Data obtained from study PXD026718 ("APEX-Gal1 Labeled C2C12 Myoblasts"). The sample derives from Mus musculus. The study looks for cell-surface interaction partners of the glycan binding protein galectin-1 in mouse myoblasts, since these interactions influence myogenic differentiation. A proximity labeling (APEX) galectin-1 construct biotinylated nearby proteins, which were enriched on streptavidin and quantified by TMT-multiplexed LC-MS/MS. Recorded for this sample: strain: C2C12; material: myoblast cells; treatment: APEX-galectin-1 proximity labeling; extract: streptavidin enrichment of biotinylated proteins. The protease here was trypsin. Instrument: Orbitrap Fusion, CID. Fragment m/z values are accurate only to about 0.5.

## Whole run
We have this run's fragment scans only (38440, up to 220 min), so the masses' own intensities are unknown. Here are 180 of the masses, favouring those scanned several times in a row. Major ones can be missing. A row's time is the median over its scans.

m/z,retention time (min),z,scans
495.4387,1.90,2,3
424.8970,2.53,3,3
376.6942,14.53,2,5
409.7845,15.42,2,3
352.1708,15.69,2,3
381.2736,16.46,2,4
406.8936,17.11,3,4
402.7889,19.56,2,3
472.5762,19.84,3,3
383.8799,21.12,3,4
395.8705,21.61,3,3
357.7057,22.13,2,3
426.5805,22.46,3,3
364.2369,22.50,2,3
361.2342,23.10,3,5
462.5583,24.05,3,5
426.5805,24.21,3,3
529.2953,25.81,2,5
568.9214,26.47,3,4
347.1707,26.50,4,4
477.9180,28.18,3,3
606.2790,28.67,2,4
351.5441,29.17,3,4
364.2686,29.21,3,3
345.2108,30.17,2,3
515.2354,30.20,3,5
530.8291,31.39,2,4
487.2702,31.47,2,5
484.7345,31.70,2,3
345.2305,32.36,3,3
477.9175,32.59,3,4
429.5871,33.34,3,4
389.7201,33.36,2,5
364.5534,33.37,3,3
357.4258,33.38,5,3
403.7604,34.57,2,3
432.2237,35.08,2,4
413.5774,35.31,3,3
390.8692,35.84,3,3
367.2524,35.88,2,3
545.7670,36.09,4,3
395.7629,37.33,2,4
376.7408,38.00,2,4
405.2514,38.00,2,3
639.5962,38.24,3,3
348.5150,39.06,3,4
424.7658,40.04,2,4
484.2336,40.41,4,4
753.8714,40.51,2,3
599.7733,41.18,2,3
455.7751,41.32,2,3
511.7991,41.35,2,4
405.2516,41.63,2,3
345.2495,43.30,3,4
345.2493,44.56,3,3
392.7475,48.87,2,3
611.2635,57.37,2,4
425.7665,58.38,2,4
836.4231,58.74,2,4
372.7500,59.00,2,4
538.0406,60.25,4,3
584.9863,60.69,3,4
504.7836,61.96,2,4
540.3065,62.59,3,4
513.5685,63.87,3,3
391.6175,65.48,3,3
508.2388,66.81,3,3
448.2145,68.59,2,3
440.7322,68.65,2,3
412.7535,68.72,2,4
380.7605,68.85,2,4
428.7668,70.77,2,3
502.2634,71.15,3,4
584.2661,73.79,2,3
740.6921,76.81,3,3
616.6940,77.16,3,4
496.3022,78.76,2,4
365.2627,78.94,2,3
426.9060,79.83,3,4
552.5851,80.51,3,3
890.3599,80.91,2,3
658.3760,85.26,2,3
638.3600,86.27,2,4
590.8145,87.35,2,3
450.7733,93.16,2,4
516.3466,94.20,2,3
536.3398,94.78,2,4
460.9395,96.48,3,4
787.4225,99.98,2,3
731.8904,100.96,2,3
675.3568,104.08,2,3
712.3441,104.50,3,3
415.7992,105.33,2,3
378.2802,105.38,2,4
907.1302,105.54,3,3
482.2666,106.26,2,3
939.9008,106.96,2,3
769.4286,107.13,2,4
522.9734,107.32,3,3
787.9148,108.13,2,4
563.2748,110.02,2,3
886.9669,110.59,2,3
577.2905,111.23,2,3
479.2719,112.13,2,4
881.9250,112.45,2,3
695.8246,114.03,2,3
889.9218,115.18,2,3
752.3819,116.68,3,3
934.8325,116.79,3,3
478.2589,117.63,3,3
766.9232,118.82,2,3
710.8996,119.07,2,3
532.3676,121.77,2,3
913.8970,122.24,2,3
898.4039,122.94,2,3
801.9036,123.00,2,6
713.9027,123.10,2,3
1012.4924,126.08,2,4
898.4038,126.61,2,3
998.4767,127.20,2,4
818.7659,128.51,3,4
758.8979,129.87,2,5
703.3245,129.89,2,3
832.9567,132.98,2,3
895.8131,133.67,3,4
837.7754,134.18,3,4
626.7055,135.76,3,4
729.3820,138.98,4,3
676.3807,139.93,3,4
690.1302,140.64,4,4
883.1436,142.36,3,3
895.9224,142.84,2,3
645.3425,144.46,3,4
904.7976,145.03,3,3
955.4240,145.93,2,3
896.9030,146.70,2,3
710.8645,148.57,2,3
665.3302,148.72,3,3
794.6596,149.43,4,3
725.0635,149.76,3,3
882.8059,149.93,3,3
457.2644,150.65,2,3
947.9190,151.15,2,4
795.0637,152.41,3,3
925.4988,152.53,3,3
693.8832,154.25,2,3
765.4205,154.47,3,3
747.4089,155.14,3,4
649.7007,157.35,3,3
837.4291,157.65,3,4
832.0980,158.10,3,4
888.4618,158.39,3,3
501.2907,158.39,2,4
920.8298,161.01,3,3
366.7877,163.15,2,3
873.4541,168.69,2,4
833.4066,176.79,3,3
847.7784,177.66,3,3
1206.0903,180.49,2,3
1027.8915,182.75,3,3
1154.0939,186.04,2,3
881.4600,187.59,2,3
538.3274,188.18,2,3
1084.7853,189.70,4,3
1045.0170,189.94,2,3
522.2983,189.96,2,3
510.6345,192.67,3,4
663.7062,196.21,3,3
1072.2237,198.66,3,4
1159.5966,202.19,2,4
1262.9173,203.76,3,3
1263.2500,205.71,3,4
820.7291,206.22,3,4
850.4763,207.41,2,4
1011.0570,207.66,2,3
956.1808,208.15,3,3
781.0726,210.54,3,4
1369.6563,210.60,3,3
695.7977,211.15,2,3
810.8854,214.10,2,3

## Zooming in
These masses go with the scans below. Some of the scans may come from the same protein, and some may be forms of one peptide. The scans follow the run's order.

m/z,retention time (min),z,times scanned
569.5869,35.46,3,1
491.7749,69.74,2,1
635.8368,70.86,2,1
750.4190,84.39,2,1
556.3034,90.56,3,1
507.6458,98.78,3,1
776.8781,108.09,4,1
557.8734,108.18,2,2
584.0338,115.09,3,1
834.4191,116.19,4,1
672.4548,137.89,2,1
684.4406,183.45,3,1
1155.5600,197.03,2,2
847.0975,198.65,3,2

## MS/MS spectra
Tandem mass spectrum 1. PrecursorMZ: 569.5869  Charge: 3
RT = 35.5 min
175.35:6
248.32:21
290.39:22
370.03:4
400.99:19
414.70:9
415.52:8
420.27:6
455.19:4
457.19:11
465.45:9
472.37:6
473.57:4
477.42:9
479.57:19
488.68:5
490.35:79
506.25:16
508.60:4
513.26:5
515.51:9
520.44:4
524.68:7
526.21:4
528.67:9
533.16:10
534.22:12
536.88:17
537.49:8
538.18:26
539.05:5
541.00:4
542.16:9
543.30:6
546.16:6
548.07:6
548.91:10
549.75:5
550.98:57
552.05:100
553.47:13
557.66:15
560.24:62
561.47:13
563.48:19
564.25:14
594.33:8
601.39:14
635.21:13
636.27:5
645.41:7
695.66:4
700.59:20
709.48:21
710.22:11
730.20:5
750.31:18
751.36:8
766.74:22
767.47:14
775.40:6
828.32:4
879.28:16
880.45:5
Proposed peptides:
- [TMT6plex]-YNSPHEDESEDR: 0.99
Identified fragments: 290.39: y2 | 414.70: b5++ | 479.57: b6++ | 490.35: b2-NH3 | 506.25: y4 | 536.88: b7++ | 557.66: y9++ | 594.33: b3 | 635.21: y5 | 636.27: y5 isotope | 709.48: b10++ | 750.31: y6 | 751.36: y6 isotope | 766.74: b11++ | 828.32: b5 | 879.28: y7 | 880.45: y7 isotope

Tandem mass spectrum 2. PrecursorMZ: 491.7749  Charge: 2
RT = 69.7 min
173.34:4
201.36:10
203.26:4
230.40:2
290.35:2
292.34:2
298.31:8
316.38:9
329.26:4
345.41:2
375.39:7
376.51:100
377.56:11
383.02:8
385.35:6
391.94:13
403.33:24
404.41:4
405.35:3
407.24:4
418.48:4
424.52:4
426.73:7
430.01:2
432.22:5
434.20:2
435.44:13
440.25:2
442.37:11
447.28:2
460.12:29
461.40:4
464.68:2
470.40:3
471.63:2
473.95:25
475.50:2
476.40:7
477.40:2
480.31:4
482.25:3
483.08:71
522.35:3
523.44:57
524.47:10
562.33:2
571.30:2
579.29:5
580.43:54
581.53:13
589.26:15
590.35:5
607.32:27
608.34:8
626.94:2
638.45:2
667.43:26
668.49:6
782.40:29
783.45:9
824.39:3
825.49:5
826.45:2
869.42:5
Proposed peptides:
- LSDSGFK[TMT6plex]: 0.99
Identified fragments: 173.34: a2 | 201.36: b2 | 298.31: b3-H2O | 316.38: b3 | 376.51: y1 | 377.56: y1 isotope | 383.02: y5-H2O++ | 385.35: b4-H2O | 391.94: y5++ | 403.33: b4 | 404.41: b4 isotope | 435.44: y6++ | 442.37: b5-H2O | 460.12: b5 | 483.08: p-H2O++ | 523.44: y2 | 524.47: y2 isotope | 580.43: y3 | 581.53: y3 isotope | 589.26: b6-H2O | 590.35: b6-H2O isotope | 607.32: b6 | 608.34: b6 isotope | 667.43: y4 | 668.49: y4 isotope | 782.40: y5 | 783.45: y5 isotope | 869.42: y6

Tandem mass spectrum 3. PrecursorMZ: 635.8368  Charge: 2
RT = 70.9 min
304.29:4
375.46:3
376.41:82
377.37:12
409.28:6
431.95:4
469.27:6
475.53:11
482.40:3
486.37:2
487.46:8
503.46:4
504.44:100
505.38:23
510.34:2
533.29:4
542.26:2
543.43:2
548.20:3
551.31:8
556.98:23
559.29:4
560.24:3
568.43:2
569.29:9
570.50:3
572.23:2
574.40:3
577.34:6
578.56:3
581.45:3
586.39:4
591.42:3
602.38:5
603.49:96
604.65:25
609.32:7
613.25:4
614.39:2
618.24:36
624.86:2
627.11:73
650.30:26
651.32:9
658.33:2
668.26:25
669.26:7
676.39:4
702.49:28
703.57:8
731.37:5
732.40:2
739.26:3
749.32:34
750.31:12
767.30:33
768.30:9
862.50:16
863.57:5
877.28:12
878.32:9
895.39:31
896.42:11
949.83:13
Proposed peptides:
- GTYSC[Carbamidomethyl]VVQK[TMT6plex]: 0.99
Identified fragments: 304.29: b3-H2O | 376.41: y1 | 377.37: y1 isotope | 409.28: b4 | 475.53: y6++ | 486.37: y2-H2O | 504.44: y2 | 505.38: y2 isotope | 551.31: b5-H2O | 556.98: y7++ | 569.29: b5 | 586.39: y3-NH3 | 603.49: y3 | 604.65: y3 isotope | 627.11: p-H2O++ | 650.30: b6-H2O | 651.32: b6-H2O isotope | 668.26: b6 | 669.26: b6 isotope | 702.49: y4 | 703.57: y4 isotope | 749.32: b7-H2O | 750.31: b7-H2O isotope | 767.30: b7 | 768.30: b7 isotope | 862.50: y5 | 863.57: y5 isotope | 895.39: b8 | 896.42: b8 isotope | 949.83: y6

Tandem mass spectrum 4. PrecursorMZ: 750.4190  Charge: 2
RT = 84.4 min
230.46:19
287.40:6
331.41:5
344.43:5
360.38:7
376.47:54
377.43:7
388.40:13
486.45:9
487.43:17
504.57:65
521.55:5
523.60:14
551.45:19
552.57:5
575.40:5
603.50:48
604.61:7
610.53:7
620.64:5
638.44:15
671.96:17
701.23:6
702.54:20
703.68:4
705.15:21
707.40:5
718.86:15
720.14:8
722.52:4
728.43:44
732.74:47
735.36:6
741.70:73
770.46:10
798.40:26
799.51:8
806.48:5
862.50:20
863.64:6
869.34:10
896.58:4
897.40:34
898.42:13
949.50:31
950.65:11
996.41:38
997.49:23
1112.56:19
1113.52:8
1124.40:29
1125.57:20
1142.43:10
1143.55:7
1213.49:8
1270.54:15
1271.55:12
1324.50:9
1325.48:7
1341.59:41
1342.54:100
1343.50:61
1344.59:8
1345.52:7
Against scan 3, the neutral mass is about 229.16 Da heavier. The peaks in common include that scan's y1, y2, y3, y4, y5 and y6. Shifted by that mass: scan 3's b4 to 638.44, b5 to 798.40, b6 to 897.40, b7 to 996.41, b8 to 1124.40.
Proposed peptides:
- [TMT6plex]-GTYSC[Carbamidomethyl]VVQK[TMT6plex]: 0.99
Identified fragments: 287.40: b1 | 360.38: a2 | 376.47: y1 | 377.43: y1 isotope | 388.40: b2 | 486.45: y2-H2O | 487.43: y2-NH3 | 504.57: y2 | 551.45: b3 | 552.57: b3 isotope | 603.50: y3 | 604.61: y3 isotope | 638.44: b4 | 702.54: y4 | 703.68: y4 isotope | 741.70: p-H2O++ | 770.46: a5 | 798.40: b5 | 799.51: b5 isotope | 862.50: y5 | 863.64: y5 isotope | 897.40: b6 | 898.42: b6 isotope | 949.50: y6 | 950.65: y6 isotope | 996.41: b7 | 997.49: b7 isotope | 1112.56: y7 | 1113.52: y7 isotope | 1124.40: b8 | 1125.57: b8 isotope | 1213.49: y8

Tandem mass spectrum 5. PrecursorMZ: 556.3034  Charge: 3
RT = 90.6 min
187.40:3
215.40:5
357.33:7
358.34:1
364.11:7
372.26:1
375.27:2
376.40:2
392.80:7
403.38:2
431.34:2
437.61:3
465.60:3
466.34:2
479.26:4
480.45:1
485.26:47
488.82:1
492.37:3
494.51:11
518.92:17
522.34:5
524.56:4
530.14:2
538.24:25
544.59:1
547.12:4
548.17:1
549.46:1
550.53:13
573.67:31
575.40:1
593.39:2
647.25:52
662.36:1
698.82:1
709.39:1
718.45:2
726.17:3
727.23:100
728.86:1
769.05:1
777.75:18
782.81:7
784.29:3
Proposed peptides:
- ITC[Carbamidomethyl]FASGGFPK[TMT6plex]PR: 0.99
Identified fragments: 215.40: b2 | 357.33: b3-H2O | 358.34: b3-H2O isotope | 375.27: b3 | 485.26: y11+++ | 494.51: y7++ | 518.92: y12+++ | 522.34: b4 | 538.24: y8++ | 550.53: p-H2O+++ | 573.67: y9++ | 647.25: y10++ | 727.23: y11++ | 777.75: y12++

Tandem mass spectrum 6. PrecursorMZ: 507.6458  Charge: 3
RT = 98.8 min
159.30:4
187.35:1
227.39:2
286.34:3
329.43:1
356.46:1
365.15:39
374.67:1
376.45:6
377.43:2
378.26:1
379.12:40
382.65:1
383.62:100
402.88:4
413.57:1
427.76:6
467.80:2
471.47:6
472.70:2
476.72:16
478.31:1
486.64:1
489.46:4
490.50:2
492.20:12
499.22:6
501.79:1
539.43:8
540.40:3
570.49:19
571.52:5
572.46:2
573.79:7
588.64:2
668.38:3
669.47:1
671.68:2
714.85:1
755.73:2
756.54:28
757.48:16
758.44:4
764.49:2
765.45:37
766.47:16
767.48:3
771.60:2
Proposed peptides:
- LK[TMT6plex]VWPEYK[TMT6plex]: 0.99
Identified fragments: 159.30: immonium W | 376.45: y1 | 377.43: y1 isotope | 379.12: b4++ | 383.62: y4++ | 471.47: b2 | 476.72: y5++ | 492.20: b6++ | 539.43: y2 | 540.40: y2 isotope | 570.49: b3 | 571.52: b3 isotope | 668.38: y3 | 669.47: y3 isotope | 756.54: b4 | 757.48: b4 isotope | 765.45: y4 | 766.47: y4 isotope

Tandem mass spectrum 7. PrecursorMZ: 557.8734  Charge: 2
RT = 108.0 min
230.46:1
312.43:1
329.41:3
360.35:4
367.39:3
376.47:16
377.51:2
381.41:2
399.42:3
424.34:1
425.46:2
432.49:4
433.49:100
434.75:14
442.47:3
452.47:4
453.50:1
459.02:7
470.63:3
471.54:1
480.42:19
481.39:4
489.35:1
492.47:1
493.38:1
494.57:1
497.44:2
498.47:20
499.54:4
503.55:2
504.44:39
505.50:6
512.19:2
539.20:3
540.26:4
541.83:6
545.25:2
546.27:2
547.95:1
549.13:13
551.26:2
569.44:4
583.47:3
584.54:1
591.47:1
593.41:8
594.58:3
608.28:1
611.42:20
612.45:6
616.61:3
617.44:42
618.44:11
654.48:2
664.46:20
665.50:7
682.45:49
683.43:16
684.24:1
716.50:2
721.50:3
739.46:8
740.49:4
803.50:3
Proposed peptides:
- VVLSVIAGK[TMT6plex]: 0.99
Identified fragments: 376.47: y1 | 377.51: y1 isotope | 399.42: b4 | 433.49: y2 | 480.42: b5-H2O | 481.39: b5-H2O isotope | 498.47: b5 | 499.54: b5 isotope | 504.44: y3 | 505.50: y3 isotope | 549.13: p-H2O++ | 593.41: b6-H2O | 594.58: b6-H2O isotope | 611.42: b6 | 612.45: b6 isotope | 617.44: y4 | 618.44: y4 isotope | 664.46: b7-H2O | 665.50: b7-H2O isotope | 682.45: b7 | 683.43: b7 isotope | 716.50: y5 | 721.50: b8-H2O | 739.46: b8 | 740.49: b8 isotope | 803.50: y6

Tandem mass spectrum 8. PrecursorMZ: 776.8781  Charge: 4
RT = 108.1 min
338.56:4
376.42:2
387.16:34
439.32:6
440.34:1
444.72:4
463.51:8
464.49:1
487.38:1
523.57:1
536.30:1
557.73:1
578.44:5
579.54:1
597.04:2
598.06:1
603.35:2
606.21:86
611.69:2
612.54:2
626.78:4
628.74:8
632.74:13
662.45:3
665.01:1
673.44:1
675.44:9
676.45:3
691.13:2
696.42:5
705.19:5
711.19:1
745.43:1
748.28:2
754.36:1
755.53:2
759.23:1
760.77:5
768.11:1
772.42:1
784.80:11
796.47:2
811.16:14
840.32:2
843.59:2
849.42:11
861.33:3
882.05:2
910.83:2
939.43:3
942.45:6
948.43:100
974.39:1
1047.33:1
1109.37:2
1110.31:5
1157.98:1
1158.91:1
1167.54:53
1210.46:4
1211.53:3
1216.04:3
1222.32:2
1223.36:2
Proposed peptides:
- YGDAHVSEDFTWEK[TMT6plex]PPEDPPDSK[TMT6plex]: 0.99
Identified fragments: 338.56: y4++ | 387.16: y5++ | 463.51: y2 | 464.49: y2 isotope | 578.44: y3 | 579.54: y3 isotope | 606.21: y9++ | 632.74: b14+++ | 675.44: y4 | 676.45: y4 isotope | 755.53: y5-NH3 | 784.80: y10++ | 811.16: b19+++ | 849.42: y11++ | 948.43: b14++

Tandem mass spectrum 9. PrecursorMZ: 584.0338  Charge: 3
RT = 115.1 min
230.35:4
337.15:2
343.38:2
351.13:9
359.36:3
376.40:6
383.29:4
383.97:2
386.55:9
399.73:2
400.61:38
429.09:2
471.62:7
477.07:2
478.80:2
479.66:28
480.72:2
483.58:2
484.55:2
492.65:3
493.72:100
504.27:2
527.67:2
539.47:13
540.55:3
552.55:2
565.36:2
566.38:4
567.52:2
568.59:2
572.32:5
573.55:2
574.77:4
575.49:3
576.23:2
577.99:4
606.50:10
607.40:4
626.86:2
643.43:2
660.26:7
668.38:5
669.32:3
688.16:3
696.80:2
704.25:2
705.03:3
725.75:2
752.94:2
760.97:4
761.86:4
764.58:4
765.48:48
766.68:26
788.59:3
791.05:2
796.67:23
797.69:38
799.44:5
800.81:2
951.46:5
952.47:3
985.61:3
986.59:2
Relative to scan 6, the neutral mass is about 229.16 Da heavier. The peaks in common include that scan's y1, y2, y3, y4 and y4++. Shifted by that mass, divided by the ion's charge: scan 6's b4 to 985.61, b4++ to 493.72, b6++ to 606.50.
Proposed peptides:
- [TMT6plex]-LK[TMT6plex]VWPEYK[TMT6plex]: 0.95
Identified fragments: 343.38: b1 | 351.13: b2++ | 376.40: y1 | 383.29: y4++ | 400.61: b3++ | 493.72: b4++ | 539.47: y2 | 540.55: y2 isotope | 606.50: b6++ | 668.38: y3 | 688.16: b7++ | 765.48: y4 | 766.68: y4 isotope | 951.46: y5 | 952.47: y5 isotope | 985.61: b4 | 986.59: b4 isotope

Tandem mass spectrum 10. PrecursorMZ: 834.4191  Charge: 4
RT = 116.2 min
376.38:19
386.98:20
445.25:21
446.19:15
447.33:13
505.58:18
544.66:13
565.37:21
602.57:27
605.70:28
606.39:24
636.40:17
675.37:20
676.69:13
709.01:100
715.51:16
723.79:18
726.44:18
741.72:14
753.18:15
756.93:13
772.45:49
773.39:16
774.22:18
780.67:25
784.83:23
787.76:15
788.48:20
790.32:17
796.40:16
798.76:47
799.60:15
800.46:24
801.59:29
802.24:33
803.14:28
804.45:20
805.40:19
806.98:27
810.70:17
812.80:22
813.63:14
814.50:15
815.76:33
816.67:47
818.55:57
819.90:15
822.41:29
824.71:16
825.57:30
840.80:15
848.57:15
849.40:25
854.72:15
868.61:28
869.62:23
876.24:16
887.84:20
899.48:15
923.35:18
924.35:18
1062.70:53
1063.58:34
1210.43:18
Proposed peptides:
- [TMT6plex]-YGDAHVSEDFTWEK[TMT6plex]PPEDPPDSK[TMT6plex] as its M+1 isotope: 0.99
Identified fragments: 376.38: y1 | 445.25: y2-H2O | 565.37: b3 | 602.57: b9++ | 636.40: b4 | 675.37: y4 | 709.01: b14+++ | 726.44: b11++ | 772.45: y5 | 816.67: b17+++ | 1062.70: b14++ | 1210.43: y9

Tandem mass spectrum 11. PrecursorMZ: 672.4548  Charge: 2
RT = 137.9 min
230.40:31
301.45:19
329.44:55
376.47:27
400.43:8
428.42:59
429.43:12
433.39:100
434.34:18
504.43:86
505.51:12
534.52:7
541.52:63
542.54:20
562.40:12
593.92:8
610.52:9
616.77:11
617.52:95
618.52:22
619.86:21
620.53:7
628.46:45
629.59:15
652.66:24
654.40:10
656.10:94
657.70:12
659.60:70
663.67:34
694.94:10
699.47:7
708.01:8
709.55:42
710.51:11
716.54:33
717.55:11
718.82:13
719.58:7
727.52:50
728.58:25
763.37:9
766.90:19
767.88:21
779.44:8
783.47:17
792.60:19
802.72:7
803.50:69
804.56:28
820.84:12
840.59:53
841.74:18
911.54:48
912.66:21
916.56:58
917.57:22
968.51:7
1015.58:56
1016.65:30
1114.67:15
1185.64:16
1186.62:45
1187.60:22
Relative to scan 7, the neutral mass is about 229.16 Da heavier. The peaks in common include scan 7's y1, y2, y3, y4, y5 and y6. Shifted by that mass: that scan's b4 to 628.46, b5 to 727.52, b6 to 840.59, b7 to 911.54, b8 to 968.51.
Proposed peptides:
- [TMT6plex]-VVLSVIAGK[TMT6plex]: 0.99
Identified fragments: 301.45: a1 | 329.44: b1 | 376.47: y1 | 400.43: a2 | 428.42: b2 | 429.43: b2 isotope | 433.39: y2 | 434.34: y2 isotope | 504.43: y3 | 505.51: y3 isotope | 541.52: b3 | 542.54: b3 isotope | 610.52: b4-H2O | 617.52: y4 | 618.52: y4 isotope | 628.46: b4 | 629.59: b4 isotope | 663.67: p-H2O++ | 709.55: b5-H2O | 710.51: b5-H2O isotope | 716.54: y5 | 717.55: y5 isotope | 727.52: b5 | 728.58: b5 isotope | 803.50: y6 | 804.56: y6 isotope | 840.59: b6 | 841.74: b6 isotope | 911.54: b7 | 912.66: b7 isotope | 916.56: y7 | 917.57: y7 isotope | 968.51: b8 | 1015.58: y8 | 1016.65: y8 isotope

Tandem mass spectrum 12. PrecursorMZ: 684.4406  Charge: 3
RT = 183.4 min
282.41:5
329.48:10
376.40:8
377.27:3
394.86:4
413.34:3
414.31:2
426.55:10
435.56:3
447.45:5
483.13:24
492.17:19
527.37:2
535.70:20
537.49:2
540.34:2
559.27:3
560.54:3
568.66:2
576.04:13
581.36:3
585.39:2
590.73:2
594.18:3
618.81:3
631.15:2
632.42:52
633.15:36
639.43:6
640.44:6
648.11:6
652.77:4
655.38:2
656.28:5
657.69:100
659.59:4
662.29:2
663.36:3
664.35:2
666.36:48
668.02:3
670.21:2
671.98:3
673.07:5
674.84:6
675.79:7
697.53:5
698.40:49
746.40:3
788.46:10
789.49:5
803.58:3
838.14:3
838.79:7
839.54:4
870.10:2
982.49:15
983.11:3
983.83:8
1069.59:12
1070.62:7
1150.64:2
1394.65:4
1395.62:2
Proposed peptides:
- [TMT6plex]-AIIIQTLPALMPLAK[TMT6plex]: 0.99
Identified fragments: 329.48: y4++ | 376.40: y1 | 377.27: y1 isotope | 394.86: y5++ | 447.45: y2 | 483.13: b7-H2O++ | 492.17: b7++ | 527.37: b3 | 535.70: y8++ | 540.34: b8++ | 560.54: y3 | 576.04: b9++ | 632.42: b10++ | 639.43: y4-H2O | 657.69: y4 | 698.40: b11++ | 746.40: b12++ | 788.46: y5 | 789.49: y5 isotope | 982.49: b7 | 1069.59: y8 | 1070.62: y8 isotope | 1150.64: b9

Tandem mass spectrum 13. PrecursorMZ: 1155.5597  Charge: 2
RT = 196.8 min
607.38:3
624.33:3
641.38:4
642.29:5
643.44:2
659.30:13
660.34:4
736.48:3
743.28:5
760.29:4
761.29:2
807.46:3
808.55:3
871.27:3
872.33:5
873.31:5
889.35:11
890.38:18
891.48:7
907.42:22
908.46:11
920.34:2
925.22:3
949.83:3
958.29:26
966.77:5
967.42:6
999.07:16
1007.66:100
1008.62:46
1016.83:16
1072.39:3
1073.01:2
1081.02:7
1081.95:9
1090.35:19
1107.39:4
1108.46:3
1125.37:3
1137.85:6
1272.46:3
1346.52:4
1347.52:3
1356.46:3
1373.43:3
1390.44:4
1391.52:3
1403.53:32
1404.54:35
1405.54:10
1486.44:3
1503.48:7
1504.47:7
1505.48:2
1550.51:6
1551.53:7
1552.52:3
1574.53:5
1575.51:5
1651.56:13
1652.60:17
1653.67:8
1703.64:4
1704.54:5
Proposed peptides:
- ETNNSLTFGPEEALAEQTVFL: 0.90
Identified fragments: 642.29: b6-NH3 | 643.44: b6-NH3 isotope | 659.30: b6 | 660.34: b6 isotope | 743.28: b7-NH3 | 760.29: b7 | 889.35: b8-H2O | 890.38: b8-NH3 | 891.48: b8-NH3 isotope | 907.42: b8 | 908.46: b8 isotope | 920.34: y8 | 1346.52: y12 | 1347.52: y12 isotope | 1373.43: b13-NH3 | 1390.44: b13 | 1391.52: b13 isotope | 1403.53: y13 | 1486.44: b14-NH3 | 1503.48: b14 | 1504.47: b14 isotope | 1550.51: y14 | 1551.53: y14 isotope | 1574.53: b15 | 1575.51: b15 isotope | 1651.56: y15 | 1652.60: y15 isotope | 1703.64: b16 | 1704.54: b16 isotope

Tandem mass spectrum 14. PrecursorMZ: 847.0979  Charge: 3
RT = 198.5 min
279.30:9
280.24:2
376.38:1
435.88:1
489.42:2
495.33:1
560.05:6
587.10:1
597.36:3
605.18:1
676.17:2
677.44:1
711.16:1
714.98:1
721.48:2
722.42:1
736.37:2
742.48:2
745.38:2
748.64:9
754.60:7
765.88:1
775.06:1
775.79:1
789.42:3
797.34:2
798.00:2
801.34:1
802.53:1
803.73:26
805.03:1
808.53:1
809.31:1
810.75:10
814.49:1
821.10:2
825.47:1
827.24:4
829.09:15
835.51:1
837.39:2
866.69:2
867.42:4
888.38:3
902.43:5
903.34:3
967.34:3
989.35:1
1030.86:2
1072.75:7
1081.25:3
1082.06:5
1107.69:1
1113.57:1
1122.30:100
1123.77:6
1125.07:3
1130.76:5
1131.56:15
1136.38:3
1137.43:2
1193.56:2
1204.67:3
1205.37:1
Proposed peptides:
- [TMT6plex]-ETNNSLTFGPEEALAEQTVFL: 0.90
Identified fragments: 279.30: y2 | 736.37: y6 | 789.42: y7-H2O | 810.75: b13++ | 888.38: b6 | 1122.30: b19-H2O++ | 1136.38: b8 | 1137.43: b8 isotope | 1193.56: b9 | 1204.67: b20++

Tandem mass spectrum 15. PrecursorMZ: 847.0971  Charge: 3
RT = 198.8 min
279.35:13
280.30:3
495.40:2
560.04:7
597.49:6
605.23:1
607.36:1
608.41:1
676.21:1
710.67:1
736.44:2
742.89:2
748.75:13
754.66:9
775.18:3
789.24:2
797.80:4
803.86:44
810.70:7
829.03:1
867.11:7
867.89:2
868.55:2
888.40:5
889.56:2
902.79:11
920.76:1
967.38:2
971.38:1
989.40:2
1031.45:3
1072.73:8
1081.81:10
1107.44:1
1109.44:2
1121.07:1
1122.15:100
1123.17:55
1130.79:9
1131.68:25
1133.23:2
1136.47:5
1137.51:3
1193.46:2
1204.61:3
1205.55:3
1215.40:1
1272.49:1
Same precursor as scan 14 and at about the same time. Shared peaks include that scan's b6, b8, b13++, b20++, y2 and y6.
Proposed peptides:
- [TMT6plex]-ETNNSLTFGPEEALAEQTVFL: 0.90
Identified fragments: 279.35: y2 | 736.44: y6 | 810.70: b13++ | 867.11: b14++ | 888.40: b6 | 889.56: b6 isotope | 902.79: b15++ | 989.40: b7 | 1072.73: b18-H2O++ | 1081.81: b18++ | 1122.15: b19-H2O++ | 1130.79: b19++ | 1136.47: b8 | 1137.51: b8 isotope | 1204.61: b20++

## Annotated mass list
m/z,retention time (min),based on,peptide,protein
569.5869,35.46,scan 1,[TMT6plex]-YNSPHEDESEDR,Cd80
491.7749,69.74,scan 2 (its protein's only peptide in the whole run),LSDSGFK[TMT6plex],C5 (rests on one peptide)
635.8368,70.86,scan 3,GTYSC[Carbamidomethyl]VVQK[TMT6plex],Cd80
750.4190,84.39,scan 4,[TMT6plex]-GTYSC[Carbamidomethyl]VVQK[TMT6plex],Cd80
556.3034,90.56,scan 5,ITC[Carbamidomethyl]FASGGFPK[TMT6plex]PR,Cd80
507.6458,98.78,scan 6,LK[TMT6plex]VWPEYK[TMT6plex],Cd80
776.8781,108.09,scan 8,YGDAHVSEDFTWEK[TMT6plex]PPEDPPDSK[TMT6plex],Cd80
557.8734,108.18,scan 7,VVLSVIAGK[TMT6plex],Cd80
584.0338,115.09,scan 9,[TMT6plex]-LK[TMT6plex]VWPEYK[TMT6plex],Cd80
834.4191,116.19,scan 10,[TMT6plex]-YGDAHVSEDFTWEK[TMT6plex]PPEDPPDSK[TMT6plex] as its M+1 isotope,Cd80
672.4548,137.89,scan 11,[TMT6plex]-VVLSVIAGK[TMT6plex],Cd80
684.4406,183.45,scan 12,[TMT6plex]-AIIIQTLPALMPLAK[TMT6plex],Atf6
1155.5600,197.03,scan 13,ETNNSLTFGPEEALAEQTVFL,Cd80
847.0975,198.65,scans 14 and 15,[TMT6plex]-ETNNSLTFGPEEALAEQTVFL,Cd80

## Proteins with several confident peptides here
- Scans 1, 3, 4, 5, 6, 7, 8, 9, 10, 11, 13, 14 and 15: 7 peptides of T-lymphocyte activation antigen CD80 (Cd80, Q00609). These scans cover residues 56-67, 76-92, 115-123, 163-175, 223-245 and 286-306 of its 306 residues.